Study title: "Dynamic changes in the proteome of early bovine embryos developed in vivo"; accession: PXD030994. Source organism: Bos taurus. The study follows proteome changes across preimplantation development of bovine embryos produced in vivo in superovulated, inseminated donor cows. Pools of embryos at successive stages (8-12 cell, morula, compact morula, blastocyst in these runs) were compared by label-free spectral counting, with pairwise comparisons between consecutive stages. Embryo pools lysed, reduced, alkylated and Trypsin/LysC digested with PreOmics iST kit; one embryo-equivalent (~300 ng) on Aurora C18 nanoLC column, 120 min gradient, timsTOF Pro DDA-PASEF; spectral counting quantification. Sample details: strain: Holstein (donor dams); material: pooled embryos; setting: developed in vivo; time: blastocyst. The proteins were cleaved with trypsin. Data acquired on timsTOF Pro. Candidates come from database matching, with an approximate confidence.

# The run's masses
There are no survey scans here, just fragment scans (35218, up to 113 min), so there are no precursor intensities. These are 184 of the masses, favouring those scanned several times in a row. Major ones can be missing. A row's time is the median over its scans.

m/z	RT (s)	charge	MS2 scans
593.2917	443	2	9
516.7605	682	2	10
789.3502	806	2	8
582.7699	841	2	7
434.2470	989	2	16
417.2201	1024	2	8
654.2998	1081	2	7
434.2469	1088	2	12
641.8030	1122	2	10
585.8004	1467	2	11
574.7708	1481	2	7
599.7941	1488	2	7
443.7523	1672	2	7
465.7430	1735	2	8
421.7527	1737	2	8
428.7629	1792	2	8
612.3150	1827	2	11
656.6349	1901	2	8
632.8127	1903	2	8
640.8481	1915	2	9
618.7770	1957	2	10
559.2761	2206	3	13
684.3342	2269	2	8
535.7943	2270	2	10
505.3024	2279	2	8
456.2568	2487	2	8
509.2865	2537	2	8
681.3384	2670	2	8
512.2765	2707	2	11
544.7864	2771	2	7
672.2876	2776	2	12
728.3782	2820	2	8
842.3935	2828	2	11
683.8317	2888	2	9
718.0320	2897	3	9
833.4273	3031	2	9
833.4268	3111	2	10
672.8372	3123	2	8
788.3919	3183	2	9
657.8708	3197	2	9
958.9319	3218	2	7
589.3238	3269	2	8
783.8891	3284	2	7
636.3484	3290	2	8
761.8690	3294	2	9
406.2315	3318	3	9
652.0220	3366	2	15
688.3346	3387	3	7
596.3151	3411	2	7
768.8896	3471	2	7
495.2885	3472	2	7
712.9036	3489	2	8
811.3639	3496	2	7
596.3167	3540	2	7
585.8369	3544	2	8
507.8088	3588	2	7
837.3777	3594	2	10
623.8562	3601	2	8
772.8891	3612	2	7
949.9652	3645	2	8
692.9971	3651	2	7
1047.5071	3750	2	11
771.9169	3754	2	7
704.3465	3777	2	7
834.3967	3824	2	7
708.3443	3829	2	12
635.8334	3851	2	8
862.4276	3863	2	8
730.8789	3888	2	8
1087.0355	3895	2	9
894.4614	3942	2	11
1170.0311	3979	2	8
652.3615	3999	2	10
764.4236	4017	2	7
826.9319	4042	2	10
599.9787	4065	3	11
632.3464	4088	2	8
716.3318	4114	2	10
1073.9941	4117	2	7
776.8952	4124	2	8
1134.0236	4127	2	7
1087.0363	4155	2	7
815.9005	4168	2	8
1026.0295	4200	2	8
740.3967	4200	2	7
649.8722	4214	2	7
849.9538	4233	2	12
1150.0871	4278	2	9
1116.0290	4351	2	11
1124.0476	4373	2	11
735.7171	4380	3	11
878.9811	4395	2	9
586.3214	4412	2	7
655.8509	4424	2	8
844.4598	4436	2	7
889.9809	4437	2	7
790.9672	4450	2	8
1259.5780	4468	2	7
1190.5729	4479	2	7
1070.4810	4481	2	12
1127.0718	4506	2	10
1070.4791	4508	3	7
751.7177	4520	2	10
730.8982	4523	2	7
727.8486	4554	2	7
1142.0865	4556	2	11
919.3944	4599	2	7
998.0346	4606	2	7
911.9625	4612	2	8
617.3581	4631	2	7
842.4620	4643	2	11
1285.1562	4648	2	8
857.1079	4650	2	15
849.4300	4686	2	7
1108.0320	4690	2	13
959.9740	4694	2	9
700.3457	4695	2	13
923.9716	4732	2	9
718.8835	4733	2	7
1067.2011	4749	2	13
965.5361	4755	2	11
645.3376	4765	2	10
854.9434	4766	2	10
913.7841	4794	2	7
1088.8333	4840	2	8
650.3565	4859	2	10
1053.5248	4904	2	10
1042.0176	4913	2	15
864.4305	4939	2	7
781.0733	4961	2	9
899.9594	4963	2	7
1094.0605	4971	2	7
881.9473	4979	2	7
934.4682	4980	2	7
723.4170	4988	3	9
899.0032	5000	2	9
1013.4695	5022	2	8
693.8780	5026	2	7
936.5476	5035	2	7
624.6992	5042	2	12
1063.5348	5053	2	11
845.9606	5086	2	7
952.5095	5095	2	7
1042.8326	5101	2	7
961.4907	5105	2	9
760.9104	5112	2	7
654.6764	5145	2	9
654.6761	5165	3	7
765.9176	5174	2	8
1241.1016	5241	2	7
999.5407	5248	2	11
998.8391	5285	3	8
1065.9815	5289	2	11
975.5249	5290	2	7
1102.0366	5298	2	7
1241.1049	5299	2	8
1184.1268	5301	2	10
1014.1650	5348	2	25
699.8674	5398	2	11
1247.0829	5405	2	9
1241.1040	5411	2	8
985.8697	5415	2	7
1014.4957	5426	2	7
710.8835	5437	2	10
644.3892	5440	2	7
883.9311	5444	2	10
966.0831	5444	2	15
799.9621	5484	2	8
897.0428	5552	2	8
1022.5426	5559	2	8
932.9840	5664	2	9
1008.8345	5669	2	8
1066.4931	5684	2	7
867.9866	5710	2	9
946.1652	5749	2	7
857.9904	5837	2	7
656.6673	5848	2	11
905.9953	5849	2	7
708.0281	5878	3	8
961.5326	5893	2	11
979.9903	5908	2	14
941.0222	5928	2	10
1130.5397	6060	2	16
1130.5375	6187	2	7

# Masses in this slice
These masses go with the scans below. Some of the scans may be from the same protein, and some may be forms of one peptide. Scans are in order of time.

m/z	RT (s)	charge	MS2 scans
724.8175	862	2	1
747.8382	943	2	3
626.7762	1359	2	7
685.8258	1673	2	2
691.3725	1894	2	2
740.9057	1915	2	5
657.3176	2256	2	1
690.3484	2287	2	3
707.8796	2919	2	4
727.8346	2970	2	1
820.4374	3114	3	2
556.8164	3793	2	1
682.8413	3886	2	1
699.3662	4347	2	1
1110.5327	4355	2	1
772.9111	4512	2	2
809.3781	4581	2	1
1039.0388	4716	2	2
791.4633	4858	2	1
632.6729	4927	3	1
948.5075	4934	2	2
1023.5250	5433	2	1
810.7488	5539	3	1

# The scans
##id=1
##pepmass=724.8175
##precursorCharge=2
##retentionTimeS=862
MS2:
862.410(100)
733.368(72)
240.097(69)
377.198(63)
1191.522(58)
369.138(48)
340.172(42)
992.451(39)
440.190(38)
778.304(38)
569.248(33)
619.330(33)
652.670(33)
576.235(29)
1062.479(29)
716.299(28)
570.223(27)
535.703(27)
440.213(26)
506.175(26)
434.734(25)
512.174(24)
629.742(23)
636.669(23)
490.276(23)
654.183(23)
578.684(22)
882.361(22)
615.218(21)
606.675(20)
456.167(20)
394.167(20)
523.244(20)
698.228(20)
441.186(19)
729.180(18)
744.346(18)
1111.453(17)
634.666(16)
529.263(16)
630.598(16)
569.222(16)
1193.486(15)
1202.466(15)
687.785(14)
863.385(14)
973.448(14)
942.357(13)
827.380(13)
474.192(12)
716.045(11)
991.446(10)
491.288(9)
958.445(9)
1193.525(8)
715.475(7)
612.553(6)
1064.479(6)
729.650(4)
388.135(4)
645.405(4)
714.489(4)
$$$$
Leading candidate: EQEAEENEITEK - high
From: Ubiquitin carboxyl-terminal hydrolase 8 (USP8, Q0IIM6)
Interpreted peaks: {"862.410": "y7", "733.368": "y6", "240.097": "b2-H2O", "377.198": "y3", "1191.522": "y10", "369.138": "b3-H2O", "619.330": "y5", "1062.479": "y9", "716.299": "precursor-NH3^2", "490.276": "y4", "569.222": "b5-H2O", "973.448": "y8-H2O", "991.446": "y8"}

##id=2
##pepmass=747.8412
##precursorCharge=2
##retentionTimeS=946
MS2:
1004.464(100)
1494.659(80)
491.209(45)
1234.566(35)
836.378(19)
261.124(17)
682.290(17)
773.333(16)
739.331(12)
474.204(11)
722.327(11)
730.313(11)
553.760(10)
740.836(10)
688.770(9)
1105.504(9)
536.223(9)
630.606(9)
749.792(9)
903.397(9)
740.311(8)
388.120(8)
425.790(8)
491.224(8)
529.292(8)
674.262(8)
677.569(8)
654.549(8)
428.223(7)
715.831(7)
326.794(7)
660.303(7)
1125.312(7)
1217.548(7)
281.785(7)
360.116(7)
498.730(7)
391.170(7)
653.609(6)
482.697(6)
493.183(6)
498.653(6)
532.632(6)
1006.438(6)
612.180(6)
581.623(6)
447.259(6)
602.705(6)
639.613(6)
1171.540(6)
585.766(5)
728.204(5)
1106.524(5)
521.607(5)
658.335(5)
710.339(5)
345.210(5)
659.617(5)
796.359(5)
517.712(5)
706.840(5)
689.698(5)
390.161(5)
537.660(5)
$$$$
Leading candidate: LM(+15.99)ETPANEM(+15.99)TPTK - high
From: Cytosol aminopeptidase (LAP3, P00727)
Interpreted peaks: {"1004.464": "y9", "1494.659": "precursor", "1234.566": "y11", "836.378": "y7", "261.124": "b2", "682.290": "y12-H2O^2", "773.333": "b7", "739.331": "precursor-NH3^2", "722.327": "y6", "1105.504": "y10", "491.224": "b4", "529.292": "y5-CH4SO", "1217.548": "y11-NH3", "658.335": "y6-CH4SO", "345.210": "y3", "390.161": "b3"}

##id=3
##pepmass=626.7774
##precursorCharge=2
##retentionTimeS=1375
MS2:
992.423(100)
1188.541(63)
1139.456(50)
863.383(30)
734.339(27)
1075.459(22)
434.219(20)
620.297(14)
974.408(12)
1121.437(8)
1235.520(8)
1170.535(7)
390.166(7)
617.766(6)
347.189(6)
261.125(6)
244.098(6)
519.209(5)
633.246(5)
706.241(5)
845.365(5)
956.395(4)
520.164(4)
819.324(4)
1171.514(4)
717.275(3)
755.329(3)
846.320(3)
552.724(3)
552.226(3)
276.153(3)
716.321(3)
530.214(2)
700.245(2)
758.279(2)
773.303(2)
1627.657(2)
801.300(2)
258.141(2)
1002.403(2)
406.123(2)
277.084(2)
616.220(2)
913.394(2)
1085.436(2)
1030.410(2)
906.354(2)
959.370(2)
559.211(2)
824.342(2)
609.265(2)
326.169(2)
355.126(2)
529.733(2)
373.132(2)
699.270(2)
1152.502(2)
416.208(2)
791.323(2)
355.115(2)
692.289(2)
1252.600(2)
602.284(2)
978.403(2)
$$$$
Leading candidate: LM(+15.99)EENWSAEK - high
From: Zona pellucida sperm-binding protein 3 (ZP3, P48830)
Interpreted peaks: {"992.423": "y8", "1139.456": "y9", "863.383": "y7", "734.339": "y6", "1075.459": "y9-CH4SO", "434.219": "y4", "620.297": "y5", "974.408": "y8-H2O", "1121.437": "y9-H2O", "390.166": "b3", "617.766": "precursor-H2O^2", "347.189": "y3", "261.125": "b2", "519.209": "b4", "633.246": "b5", "845.365": "y7-H2O", "520.164": "int(M(+15.99)EEN)", "819.324": "b6", "755.329": "b6-CH4SO", "276.153": "y2", "716.321": "y6-H2O", "258.141": "y2-H2O", "406.123": "int(M(+15.99)EE)", "277.084": "int(M(+15.99)E)", "616.220": "b5-NH3", "913.394": "b8-CH4SO", "906.354": "b7", "559.211": "int(EENW)", "326.169": "b3-CH4SO", "373.132": "int(EEN)", "416.208": "y4-H2O", "602.284": "y5-H2O"}

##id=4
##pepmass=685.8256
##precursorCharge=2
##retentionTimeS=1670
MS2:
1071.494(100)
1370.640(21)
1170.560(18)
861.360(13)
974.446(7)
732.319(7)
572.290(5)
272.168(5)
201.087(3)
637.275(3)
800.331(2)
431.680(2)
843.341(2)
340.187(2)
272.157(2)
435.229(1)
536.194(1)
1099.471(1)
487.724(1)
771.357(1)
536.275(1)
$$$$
Leading candidate: AEVPIEC(+57.02)HYPR - high
From: Zona pellucida sperm-binding protein 3 (ZP3, P48830)
Interpreted peaks: {"1071.494": "y8", "1370.640": "precursor", "1170.560": "y9", "861.360": "y6", "974.446": "y7", "732.319": "y5", "572.290": "y4", "272.168": "y2", "201.087": "b2", "637.275": "int(PIEC(+57.02)H)", "800.331": "int(PIEC(+57.02)HY)", "843.341": "y6-H2O", "272.157": "a3", "435.229": "y3", "1099.471": "b9", "487.724": "y7^2"}

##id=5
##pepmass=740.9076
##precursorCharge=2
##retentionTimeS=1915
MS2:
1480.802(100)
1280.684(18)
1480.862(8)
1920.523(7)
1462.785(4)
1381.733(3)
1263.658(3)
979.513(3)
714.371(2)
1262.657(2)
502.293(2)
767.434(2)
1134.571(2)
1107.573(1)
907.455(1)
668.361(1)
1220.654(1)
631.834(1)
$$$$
Leading candidate: VTPVDRVPDQLNK - high
From: Zona pellucida sperm-binding protein 3 (ZP3, P48830)
Interpreted peaks: {"1480.802": "precursor", "1280.684": "y11", "1381.733": "y12", "1263.658": "y11-NH3", "979.513": "b9", "714.371": "y6", "502.293": "y4", "767.434": "b7", "1107.573": "b10", "668.361": "b6", "1220.654": "b11", "631.834": "y11-H2O^2"}

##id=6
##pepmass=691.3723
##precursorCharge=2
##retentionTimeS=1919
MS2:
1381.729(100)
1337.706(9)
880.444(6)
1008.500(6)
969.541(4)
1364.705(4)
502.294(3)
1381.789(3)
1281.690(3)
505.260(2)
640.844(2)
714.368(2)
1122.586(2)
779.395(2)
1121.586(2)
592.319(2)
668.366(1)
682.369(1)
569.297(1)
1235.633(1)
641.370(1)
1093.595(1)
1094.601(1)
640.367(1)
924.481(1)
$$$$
Compared with scan 5, this peptide measures about 99.07 Da lighter. The peaks in common include scan 5's y4 and y6. Moved by the same mass: scan 5's b6 to 569.297 (b5 here), b7 to 668.366 (b6 here), b9 to 880.444 (b8 here), b10 to 1008.500 (b9 here), b11 to 1121.586 (b10 here).
Leading candidate: TPVDRVPDQLNK - high
From: Zona pellucida sperm-binding protein 3 (ZP3, P48830)
Interpreted peaks: {"1381.729": "precursor", "880.444": "b8", "1008.500": "b9", "969.541": "y8", "502.294": "y4", "640.844": "y11^2", "714.368": "y6", "1122.586": "b10 M+1", "1121.586": "b10", "592.319": "y10^2", "668.366": "b6", "682.369": "precursor-H2O^2", "569.297": "b5", "1235.633": "b11", "1093.595": "a10", "1094.601": "a10 M+1", "640.367": "a6"}

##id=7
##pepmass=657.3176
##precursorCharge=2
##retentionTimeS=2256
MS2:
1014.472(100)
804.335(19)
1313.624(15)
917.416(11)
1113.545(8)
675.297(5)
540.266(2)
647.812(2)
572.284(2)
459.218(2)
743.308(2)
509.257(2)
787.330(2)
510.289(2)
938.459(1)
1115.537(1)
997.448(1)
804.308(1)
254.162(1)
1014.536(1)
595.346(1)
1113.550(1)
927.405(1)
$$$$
Relative to scan 4, the neutral mass is about 57.02 Da lighter. Shared peaks include scan 4's y4. Moved by the same mass, divided by the ion's charge: that scan's y5 to 675.297, y6 to 804.335, y7 to 917.416, y7^2 to 459.218, y8 to 1014.472.
Leading candidate: AEVPIECHYPR - high
From: Zona pellucida sperm-binding protein 3 (ZP3, P48830)
Interpreted peaks: {"1014.472": "y8", "804.335": "y6", "1313.624": "precursor", "917.416": "y7", "675.297": "y5", "572.284": "y4", "459.218": "y7^2", "743.308": "int(PIECHY)", "787.330": "y6-NH3", "510.289": "b5", "997.448": "y8-NH3", "1113.550": "y9"}

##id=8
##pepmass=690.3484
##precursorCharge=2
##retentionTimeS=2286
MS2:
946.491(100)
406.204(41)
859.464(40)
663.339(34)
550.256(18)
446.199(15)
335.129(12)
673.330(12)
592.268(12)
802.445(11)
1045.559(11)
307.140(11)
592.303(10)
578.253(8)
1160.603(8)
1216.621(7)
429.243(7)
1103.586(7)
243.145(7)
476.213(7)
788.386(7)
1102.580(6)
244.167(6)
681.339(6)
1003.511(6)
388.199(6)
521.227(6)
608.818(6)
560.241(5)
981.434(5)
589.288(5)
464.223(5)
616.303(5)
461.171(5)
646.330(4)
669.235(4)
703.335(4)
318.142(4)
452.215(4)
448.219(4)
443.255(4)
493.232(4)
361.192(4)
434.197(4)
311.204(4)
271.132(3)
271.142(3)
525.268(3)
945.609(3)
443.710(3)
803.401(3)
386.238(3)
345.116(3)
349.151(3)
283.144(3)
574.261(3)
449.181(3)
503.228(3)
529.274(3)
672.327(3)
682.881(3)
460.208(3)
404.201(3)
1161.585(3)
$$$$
Leading candidate: YGGGVSGIPYGQPK - high
From: Sialidase-1 (NEU1, A6BMK7)
Interpreted peaks: {"946.491": "y9", "406.204": "a5", "859.464": "y8", "550.256": "a7", "446.199": "int(PYGQ)", "335.129": "b4", "673.330": "b8-H2O", "802.445": "y7", "1045.559": "y10", "307.140": "a4", "592.303": "y5", "578.253": "b7", "1216.621": "y13", "429.243": "y4", "1103.586": "y11 M+1", "788.386": "b9", "1102.580": "y11", "244.167": "y2", "681.339": "precursor-H2O^2", "521.227": "b6", "608.818": "y13^2", "560.241": "b7-H2O", "318.142": "int(PYG)", "434.197": "b5", "672.327": "y6-NH3"}

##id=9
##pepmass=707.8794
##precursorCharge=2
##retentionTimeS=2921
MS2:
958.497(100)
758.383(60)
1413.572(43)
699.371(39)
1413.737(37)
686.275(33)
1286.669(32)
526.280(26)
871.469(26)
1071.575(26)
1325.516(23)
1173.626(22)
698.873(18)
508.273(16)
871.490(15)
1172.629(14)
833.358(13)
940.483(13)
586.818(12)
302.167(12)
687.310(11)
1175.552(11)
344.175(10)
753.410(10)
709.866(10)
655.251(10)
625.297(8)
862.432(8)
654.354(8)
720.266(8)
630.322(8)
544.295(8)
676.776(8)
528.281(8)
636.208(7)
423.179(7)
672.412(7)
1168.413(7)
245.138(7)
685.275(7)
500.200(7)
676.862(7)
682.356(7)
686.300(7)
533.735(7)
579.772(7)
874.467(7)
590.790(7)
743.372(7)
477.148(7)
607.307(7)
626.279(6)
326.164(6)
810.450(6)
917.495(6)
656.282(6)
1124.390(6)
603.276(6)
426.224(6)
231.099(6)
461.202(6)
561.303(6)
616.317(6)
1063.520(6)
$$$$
Leading candidate: LETLSLNNNQLR - fairly high
From: Leucine-rich repeat-containing protein 57 (LRRC57, A0AAF6DM03)
Interpreted peaks: {"958.497": "y8", "758.383": "y6", "699.371": "precursor-NH3^2", "526.280": "b5-H2O", "871.469": "y7", "1071.575": "y9", "698.873": "precursor-H2O^2", "1172.629": "y10", "940.483": "y8-H2O", "586.818": "y10^2", "302.167": "int(TLS)", "344.175": "b3", "753.410": "b7-H2O", "544.295": "b5", "326.164": "b3-H2O"}

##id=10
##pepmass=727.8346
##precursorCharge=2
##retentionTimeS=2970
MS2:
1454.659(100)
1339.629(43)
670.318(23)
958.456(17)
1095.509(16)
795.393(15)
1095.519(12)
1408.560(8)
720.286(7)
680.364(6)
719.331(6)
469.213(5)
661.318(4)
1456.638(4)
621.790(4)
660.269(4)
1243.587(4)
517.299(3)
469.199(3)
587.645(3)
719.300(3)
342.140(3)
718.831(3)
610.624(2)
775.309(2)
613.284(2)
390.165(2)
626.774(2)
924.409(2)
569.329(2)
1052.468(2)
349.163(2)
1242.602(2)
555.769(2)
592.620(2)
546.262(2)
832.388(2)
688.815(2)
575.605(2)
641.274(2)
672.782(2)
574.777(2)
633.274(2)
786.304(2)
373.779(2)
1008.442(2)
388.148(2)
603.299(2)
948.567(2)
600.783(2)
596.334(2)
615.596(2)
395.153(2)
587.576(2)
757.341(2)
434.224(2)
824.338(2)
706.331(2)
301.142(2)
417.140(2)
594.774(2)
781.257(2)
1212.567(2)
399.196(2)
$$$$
Leading candidate: DPFHYDYQTLR - high
From: FXYD domain-containing ion transport regulator 6 (FXYD6, Q3MHZ5)
Interpreted peaks: {"1454.659": "precursor", "1339.629": "y10", "670.318": "y10^2", "958.456": "y7", "795.393": "y6", "1095.519": "y8", "680.364": "y5", "719.331": "precursor-NH3^2", "661.318": "y10-H2O^2", "621.790": "y9^2", "660.269": "b5", "517.299": "y4", "342.140": "b3-H2O", "718.831": "precursor-H2O^2", "775.309": "b6", "613.284": "y9-NH3^2", "1242.602": "y9", "388.148": "b6^2"}

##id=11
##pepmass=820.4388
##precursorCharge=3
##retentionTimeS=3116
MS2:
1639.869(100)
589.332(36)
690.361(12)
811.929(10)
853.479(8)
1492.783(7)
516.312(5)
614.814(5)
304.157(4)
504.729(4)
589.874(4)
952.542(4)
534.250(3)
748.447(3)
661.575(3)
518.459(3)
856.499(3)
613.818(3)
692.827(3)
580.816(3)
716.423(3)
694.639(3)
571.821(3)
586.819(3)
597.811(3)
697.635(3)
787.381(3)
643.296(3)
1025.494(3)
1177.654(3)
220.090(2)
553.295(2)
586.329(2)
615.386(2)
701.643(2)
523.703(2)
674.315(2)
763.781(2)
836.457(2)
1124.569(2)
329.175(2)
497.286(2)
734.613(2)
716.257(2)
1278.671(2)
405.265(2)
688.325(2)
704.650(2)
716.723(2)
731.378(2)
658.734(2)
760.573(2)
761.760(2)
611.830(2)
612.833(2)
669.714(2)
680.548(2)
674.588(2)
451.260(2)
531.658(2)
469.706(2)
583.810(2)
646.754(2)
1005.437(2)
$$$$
Leading candidate: unidentified

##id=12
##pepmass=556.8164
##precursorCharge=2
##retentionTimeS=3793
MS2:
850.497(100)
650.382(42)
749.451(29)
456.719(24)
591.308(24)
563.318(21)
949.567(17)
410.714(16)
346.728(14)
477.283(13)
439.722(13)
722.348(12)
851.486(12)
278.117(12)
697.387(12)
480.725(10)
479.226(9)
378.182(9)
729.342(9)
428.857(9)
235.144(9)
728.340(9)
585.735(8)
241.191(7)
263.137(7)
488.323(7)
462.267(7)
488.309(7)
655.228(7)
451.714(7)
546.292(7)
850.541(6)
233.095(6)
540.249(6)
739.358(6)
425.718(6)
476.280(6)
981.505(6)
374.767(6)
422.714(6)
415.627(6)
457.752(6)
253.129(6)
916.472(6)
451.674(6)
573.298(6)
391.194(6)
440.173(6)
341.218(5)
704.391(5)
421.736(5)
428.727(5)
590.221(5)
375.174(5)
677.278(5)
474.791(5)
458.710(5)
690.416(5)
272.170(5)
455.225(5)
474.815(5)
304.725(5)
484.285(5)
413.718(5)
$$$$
Leading candidate: YVTVYNLIK - high
From: Ubiquitin carboxyl-terminal hydrolase 8 (USP8, Q0IIM6)
Interpreted peaks: {"850.497": "y7", "650.382": "y5", "749.451": "y6", "949.567": "y8", "722.348": "b6-H2O", "235.144": "a2", "263.137": "b2", "391.194": "int(YNL)", "341.218": "int(NLI)"}

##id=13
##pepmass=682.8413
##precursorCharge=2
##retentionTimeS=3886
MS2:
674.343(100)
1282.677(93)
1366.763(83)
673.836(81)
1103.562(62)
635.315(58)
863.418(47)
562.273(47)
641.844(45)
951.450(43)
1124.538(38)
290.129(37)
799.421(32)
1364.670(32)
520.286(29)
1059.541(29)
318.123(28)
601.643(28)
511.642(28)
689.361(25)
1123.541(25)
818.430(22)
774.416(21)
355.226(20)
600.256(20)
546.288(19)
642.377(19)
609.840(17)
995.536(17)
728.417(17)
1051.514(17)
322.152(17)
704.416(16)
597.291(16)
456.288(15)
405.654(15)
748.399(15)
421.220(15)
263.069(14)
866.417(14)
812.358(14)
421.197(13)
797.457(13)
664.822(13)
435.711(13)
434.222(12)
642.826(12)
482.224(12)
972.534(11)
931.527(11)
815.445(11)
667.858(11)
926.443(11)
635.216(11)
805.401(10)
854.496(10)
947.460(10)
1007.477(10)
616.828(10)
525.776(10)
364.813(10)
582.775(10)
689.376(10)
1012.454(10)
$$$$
Leading candidate: QLLM(+15.99)DLDVVM(+15.99)R - high
From: Dual specificity mitogen-activated protein kinase kinase 4 (MAP2K4, A0AAA9T950)
Interpreted peaks: {"674.343": "precursor-H2O^2 M+1", "673.836": "precursor-H2O^2", "635.315": "y5", "863.418": "y7", "562.273": "y9^2", "799.421": "y7-CH4SO", "520.286": "y4", "1059.541": "y9-CH4SO", "1123.541": "y9", "322.152": "y2", "456.288": "y4-CH4SO", "748.399": "y6", "421.220": "y3"}

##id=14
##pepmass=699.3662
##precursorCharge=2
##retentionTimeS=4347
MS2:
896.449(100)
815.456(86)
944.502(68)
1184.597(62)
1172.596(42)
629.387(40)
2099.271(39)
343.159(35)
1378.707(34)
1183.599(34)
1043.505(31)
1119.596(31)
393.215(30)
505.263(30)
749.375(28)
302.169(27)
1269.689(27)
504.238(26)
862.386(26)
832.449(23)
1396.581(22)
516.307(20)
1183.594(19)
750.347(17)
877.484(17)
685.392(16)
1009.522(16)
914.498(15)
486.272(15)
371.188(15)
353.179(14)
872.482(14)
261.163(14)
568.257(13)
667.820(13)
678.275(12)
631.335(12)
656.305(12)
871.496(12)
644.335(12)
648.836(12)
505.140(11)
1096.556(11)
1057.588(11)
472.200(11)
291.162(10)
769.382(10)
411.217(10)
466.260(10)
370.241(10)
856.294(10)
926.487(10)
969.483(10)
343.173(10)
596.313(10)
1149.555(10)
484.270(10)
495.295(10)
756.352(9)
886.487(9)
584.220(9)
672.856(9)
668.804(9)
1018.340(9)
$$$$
Leading candidate: TLSSIFNIEM(+15.99)VK - high
From: ATP synthase mitochondrial F1 complex assembly factor 1 (ATPAF1, A0A3Q1MNZ0)
Interpreted peaks: {"896.449": "y7", "1183.599": "y10", "1119.596": "y10-CH4SO", "393.215": "y3", "505.263": "y8^2", "749.375": "y6", "302.169": "b3", "504.238": "y4-H2O", "832.449": "y7-CH4SO", "1009.522": "y8", "371.188": "b4-H2O", "631.335": "b6-H2O", "648.836": "y11^2", "1096.556": "y9", "484.270": "b5-H2O"}

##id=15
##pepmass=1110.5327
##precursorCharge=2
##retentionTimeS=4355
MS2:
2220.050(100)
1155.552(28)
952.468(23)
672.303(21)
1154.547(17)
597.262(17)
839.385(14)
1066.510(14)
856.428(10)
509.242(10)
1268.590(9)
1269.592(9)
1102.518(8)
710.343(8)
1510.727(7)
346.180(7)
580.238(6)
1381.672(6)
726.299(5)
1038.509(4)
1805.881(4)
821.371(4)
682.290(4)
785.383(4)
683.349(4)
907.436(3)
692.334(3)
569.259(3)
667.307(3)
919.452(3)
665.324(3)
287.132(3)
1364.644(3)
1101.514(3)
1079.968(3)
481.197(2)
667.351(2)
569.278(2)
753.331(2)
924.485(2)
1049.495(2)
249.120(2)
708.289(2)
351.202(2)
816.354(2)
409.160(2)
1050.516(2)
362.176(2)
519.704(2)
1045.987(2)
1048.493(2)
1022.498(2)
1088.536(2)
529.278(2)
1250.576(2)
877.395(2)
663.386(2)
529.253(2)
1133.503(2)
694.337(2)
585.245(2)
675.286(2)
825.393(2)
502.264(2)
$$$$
Leading candidate: FYSQAIELNPSNAIYYGNR - high
From: Serine/threonine-protein phosphatase (PPP5C, F1N719)
Interpreted peaks: {"2220.050": "precursor", "952.468": "b8", "672.303": "y5", "1154.547": "y10", "597.262": "b5", "839.385": "b7", "1066.510": "b9", "856.428": "y7", "509.242": "y4", "1268.590": "y11", "1269.592": "y11 M+1", "710.343": "b6", "1510.727": "y13", "346.180": "y3", "580.238": "b5-NH3", "1381.672": "y12", "1038.509": "a9", "821.371": "b7-H2O", "785.383": "y6", "692.334": "b6-H2O", "569.259": "y10-NH3^2", "287.132": "int(SQA)", "1364.644": "b12", "1101.514": "precursor-H2O^2", "1049.495": "b9-H2O M+1", "1048.493": "b9-H2O", "1250.576": "y11-H2O", "529.253": "y9^2"}

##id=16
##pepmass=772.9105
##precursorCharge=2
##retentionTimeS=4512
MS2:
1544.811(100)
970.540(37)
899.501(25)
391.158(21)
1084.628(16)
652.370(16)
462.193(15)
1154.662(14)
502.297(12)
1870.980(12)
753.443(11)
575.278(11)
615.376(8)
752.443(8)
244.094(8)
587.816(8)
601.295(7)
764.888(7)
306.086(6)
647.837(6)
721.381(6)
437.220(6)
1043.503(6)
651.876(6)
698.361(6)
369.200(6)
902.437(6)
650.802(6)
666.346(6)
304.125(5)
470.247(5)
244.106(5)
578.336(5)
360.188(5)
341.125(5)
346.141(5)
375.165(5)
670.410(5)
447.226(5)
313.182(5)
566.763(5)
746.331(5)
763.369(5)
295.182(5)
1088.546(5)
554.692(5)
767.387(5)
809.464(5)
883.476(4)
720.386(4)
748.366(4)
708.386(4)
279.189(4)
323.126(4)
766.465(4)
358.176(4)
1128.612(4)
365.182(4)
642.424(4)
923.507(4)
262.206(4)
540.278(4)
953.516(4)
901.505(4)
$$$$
Leading candidate: DQFALAFHLINQK - high
From: Epidermal growth factor receptor pathway substrate 15 (EPS15, A0A3Q1NM87)
Interpreted peaks: {"1544.811": "precursor", "970.540": "y8", "899.501": "y7", "391.158": "b3", "462.193": "b4", "1154.662": "y10", "502.297": "y4", "575.278": "b5", "615.376": "y5", "752.443": "y6", "244.094": "b2", "953.516": "y8-NH3"}

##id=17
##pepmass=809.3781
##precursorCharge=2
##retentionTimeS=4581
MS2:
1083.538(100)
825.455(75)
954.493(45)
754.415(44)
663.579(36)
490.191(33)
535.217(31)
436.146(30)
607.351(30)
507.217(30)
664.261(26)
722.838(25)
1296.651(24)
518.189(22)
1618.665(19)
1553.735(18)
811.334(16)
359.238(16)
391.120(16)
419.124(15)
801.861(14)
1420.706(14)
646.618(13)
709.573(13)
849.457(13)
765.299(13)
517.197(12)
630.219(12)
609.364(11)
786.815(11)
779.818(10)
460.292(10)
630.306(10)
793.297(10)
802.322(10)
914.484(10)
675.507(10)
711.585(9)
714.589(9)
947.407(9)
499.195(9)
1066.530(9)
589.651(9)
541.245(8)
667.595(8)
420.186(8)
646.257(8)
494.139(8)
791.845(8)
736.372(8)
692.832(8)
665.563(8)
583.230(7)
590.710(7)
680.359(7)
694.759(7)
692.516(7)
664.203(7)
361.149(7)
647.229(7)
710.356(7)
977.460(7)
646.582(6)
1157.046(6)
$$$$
Leading candidate: SSM(+15.99)NVEEAFFTLAR - high
From: Ras-related protein Rab-8B (RAB8B, Q2HJI8)
Interpreted peaks: {"1083.538": "y9", "825.455": "y7", "954.493": "y8", "754.415": "y6", "490.191": "int(M(+15.99)NVE)", "535.217": "b5", "436.146": "b4", "607.351": "y5", "507.217": "a5", "664.261": "b6", "1296.651": "y11", "518.189": "b5-NH3", "359.238": "y3", "419.124": "b4-NH3", "765.299": "a7", "517.197": "b5-H2O", "460.292": "y4", "793.297": "b7", "947.407": "b9-CH4SO", "1066.530": "y9-NH3", "646.257": "b6-H2O", "361.149": "int(M(+15.99)NV)", "647.229": "b6-NH3"}

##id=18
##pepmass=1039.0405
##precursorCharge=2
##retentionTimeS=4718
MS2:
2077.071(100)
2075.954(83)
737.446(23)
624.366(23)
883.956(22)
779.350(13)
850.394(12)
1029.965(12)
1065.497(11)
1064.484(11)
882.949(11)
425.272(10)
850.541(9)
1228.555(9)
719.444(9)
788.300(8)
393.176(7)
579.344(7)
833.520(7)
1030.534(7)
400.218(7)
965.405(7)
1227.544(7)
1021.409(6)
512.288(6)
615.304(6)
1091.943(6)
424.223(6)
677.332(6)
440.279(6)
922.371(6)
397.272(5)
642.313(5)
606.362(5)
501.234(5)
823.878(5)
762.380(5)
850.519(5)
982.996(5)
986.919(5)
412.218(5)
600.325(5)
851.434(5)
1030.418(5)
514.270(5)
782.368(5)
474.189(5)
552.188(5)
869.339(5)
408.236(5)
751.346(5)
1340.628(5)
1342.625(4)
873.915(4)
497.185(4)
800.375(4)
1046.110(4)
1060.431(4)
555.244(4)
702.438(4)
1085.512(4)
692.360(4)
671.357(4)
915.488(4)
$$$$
Leading candidate: IAQPTLLLYVDAGPETM(+15.99)TK - fairly high
From: Adenylate kinase isoenzyme 1 (AK1, P00570)
Interpreted peaks: {"2077.071": "precursor", "737.446": "b7", "624.366": "b6", "779.350": "y7", "850.394": "y8", "1064.484": "y10", "882.949": "y16^2", "425.272": "int(PTLL)", "1228.555": "y11 M+1", "719.444": "b7-H2O", "1030.534": "precursor-NH3^2", "1227.544": "y11", "606.362": "b6-H2O", "1340.628": "y12"}

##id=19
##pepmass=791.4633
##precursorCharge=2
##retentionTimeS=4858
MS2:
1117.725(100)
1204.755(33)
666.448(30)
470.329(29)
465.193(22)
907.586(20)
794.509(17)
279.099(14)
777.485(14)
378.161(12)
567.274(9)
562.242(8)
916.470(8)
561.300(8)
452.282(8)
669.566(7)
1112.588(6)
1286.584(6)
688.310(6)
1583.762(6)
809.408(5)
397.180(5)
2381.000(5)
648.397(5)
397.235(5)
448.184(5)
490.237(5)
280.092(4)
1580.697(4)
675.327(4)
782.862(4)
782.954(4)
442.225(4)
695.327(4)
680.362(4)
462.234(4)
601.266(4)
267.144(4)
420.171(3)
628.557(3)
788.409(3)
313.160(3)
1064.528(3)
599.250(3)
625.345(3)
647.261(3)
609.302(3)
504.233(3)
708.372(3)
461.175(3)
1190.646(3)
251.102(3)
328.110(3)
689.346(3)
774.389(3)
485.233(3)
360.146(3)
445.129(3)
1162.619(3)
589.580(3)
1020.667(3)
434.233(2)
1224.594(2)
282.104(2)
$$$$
Leading candidate: YDVSPIIQPVPILK - high
From: Ubiquitin carboxyl-terminal hydrolase 8 (USP8, Q0IIM6)
Interpreted peaks: {"1117.725": "y10", "1204.755": "y11", "666.448": "y6", "470.329": "y4", "465.193": "b4", "907.586": "y8", "794.509": "y7", "279.099": "b2", "777.485": "y7-NH3", "378.161": "b3", "562.242": "b5", "916.470": "b8", "452.282": "int(PIIQ)", "1112.588": "b10", "648.397": "int(PIIQPV)", "675.327": "b6", "782.954": "precursor-NH3^2", "788.409": "b7", "251.102": "a2", "360.146": "b3-H2O", "1020.667": "y9"}

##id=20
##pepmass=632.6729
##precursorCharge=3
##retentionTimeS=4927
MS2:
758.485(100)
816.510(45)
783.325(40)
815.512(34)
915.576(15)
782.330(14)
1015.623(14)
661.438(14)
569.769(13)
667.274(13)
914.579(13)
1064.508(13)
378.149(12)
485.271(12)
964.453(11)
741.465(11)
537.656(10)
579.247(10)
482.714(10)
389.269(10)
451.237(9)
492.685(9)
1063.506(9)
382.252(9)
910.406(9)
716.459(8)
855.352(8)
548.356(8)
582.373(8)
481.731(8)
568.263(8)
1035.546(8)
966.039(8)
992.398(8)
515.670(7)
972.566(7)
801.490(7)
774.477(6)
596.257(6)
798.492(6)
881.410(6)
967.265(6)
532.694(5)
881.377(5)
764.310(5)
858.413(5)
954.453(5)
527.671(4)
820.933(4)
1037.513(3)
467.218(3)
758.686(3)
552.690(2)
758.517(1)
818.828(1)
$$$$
Leading candidate: HVTEEADVTVGPLIFLR - high
From: Zona pellucida sperm-binding protein 3 (ZP3, P48830)
Interpreted peaks: {"758.485": "y6", "815.512": "y7", "782.330": "b7", "1015.623": "y9", "661.438": "y5", "569.769": "b11^2", "914.579": "y8", "964.453": "b9-H2O", "741.465": "y6-NH3", "482.714": "b9-H2O^2", "1063.506": "b10-H2O", "548.356": "y4", "596.257": "b5", "798.492": "y7-NH3", "881.410": "b8", "764.310": "b7-H2O", "467.218": "b4"}

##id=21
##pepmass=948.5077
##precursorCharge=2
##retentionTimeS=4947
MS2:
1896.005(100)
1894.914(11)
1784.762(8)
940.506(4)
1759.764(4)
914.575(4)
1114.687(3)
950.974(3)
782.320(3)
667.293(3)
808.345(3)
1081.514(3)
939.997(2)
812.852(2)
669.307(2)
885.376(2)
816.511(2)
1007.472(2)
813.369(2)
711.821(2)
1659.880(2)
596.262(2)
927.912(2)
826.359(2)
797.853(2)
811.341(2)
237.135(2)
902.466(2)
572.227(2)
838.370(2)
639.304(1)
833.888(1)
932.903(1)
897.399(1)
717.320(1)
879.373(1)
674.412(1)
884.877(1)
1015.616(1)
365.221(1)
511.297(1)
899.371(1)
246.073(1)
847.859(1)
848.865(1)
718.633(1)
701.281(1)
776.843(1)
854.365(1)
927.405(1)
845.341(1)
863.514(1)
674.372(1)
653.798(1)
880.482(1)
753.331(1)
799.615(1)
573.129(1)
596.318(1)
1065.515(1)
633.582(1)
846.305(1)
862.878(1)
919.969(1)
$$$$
The same neutral mass as scan 20, at another charge and at about the same time. Shared peaks include that scan's b5, b7, y8 and y9.
Leading candidate: HVTEEADVTVGPLIFLR - fairly high
From: Zona pellucida sperm-binding protein 3 (ZP3, P48830)
Interpreted peaks: {"1896.005": "precursor", "940.506": "precursor-NH3^2 M+1", "914.575": "y8", "1114.687": "y10", "782.320": "b7", "667.293": "b6", "1081.514": "b10", "939.997": "precursor-NH3^2", "1659.880": "y15", "596.262": "b5", "237.135": "b2", "639.304": "a6", "1015.616": "y9"}

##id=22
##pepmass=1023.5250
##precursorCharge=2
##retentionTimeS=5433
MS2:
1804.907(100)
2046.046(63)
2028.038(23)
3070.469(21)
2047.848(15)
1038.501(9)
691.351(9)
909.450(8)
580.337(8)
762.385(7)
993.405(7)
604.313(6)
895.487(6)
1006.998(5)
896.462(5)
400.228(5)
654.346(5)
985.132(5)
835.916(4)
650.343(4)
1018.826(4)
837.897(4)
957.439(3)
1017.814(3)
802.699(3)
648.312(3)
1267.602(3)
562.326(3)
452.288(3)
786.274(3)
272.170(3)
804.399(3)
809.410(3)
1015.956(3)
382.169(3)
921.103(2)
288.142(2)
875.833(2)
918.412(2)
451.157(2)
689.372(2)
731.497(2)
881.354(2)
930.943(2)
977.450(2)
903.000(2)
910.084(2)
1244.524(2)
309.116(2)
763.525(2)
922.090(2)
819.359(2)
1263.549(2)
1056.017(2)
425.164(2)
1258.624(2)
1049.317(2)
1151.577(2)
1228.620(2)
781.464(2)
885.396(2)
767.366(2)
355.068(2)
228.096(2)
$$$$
Leading candidate: QIPLQSLDLEFASGFQPR - high
From: ER membrane protein complex subunit 1 (EMC1, A0A3Q1M901)
Interpreted peaks: {"1804.907": "y16", "2046.046": "precursor", "1038.501": "y9", "691.351": "y6", "909.450": "y8", "580.337": "b5", "762.385": "y7", "604.313": "y5", "895.487": "b8", "400.228": "y3", "654.346": "int(PLQSLD)", "650.343": "b6-NH3", "562.326": "b5-H2O", "452.288": "b4", "272.170": "y2", "1151.577": "y10"}

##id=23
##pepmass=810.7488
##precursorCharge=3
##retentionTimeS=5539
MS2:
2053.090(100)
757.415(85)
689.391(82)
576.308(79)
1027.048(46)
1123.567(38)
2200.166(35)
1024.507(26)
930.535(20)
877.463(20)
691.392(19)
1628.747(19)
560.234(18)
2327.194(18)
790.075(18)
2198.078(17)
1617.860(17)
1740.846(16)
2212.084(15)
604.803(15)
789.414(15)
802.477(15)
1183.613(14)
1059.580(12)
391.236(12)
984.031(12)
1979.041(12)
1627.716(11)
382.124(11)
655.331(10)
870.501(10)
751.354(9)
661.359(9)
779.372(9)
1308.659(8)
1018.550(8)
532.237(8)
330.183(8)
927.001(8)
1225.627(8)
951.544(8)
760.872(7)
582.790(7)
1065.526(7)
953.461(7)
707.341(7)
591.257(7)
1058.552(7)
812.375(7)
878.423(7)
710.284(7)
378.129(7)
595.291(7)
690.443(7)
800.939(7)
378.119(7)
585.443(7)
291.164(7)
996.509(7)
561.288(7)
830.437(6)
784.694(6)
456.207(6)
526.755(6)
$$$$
Leading candidate: DDFSLVHPLVTM(+15.99)EQLLWVSGK - high
From: Sialidase-1 (NEU1, A6BMK7)
Interpreted peaks: {"2053.090": "y18", "689.391": "y6", "576.308": "y5", "1027.048": "y18^2", "1123.567": "b10", "2200.166": "y19", "1024.507": "b9", "930.535": "y8", "877.463": "y15^2", "1628.747": "b14", "560.234": "b5-H2O", "789.414": "precursor-CH4SO^3", "802.477": "y7", "1059.580": "y9", "1018.550": "y18-NH3^2", "927.001": "y16^2", "378.129": "b3", "595.291": "y10-NH3^2", "291.164": "y3", "996.509": "a9", "456.207": "b8^2"}

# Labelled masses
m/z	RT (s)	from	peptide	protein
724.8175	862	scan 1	EQEAEENEITEK	USP8
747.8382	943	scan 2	LM(+15.99)ETPANEM(+15.99)TPTK	LAP3
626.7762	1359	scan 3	LM(+15.99)EENWSAEK	ZP3
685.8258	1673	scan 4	AEVPIEC(+57.02)HYPR	ZP3
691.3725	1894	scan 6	TPVDRVPDQLNK	ZP3
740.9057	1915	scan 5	VTPVDRVPDQLNK	ZP3
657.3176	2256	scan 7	AEVPIECHYPR	ZP3
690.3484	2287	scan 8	YGGGVSGIPYGQPK	NEU1
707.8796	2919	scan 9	LETLSLNNNQLR	LRRC57
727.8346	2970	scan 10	DPFHYDYQTLR	FXYD6
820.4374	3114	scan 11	no label	-
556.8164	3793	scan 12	YVTVYNLIK	USP8
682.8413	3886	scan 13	QLLM(+15.99)DLDVVM(+15.99)R	MAP2K4
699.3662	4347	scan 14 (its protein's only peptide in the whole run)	TLSSIFNIEM(+15.99)VK	ATPAF1 (rests on one peptide)
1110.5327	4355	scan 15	FYSQAIELNPSNAIYYGNR	PPP5C
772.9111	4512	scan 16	DQFALAFHLINQK	EPS15
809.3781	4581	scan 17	SSM(+15.99)NVEEAFFTLAR	RAB8B
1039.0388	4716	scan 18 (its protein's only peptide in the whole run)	IAQPTLLLYVDAGPETM(+15.99)TK	AK1 (rests on one peptide)
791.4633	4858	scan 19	YDVSPIIQPVPILK	USP8
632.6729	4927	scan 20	HVTEEADVTVGPLIFLR	ZP3
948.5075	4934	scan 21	HVTEEADVTVGPLIFLR	ZP3
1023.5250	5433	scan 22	QIPLQSLDLEFASGFQPR	EMC1
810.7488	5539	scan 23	DDFSLVHPLVTM(+15.99)EQLLWVSGK	NEU1

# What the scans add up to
- Scans 1, 12 and 19: 3 peptides of Ubiquitin carboxyl-terminal hydrolase 8 (USP8, Q0IIM6). These scans cover residues 66-74, 388-401 and 505-516 of its 1085 residues.
- Scans 3, 4, 5, 6, 7, 20 and 21: 5 peptides of Zona pellucida sperm-binding protein 3 (ZP3, P48830). These scans cover residues 133-143, 175-184, 285-297 and 349-365 of its 421 residues.
- Scans 8 and 23: 2 peptides of Sialidase-1 (NEU1, A6BMK7). These scans cover residues 49-69 and 242-255 of its 415 residues.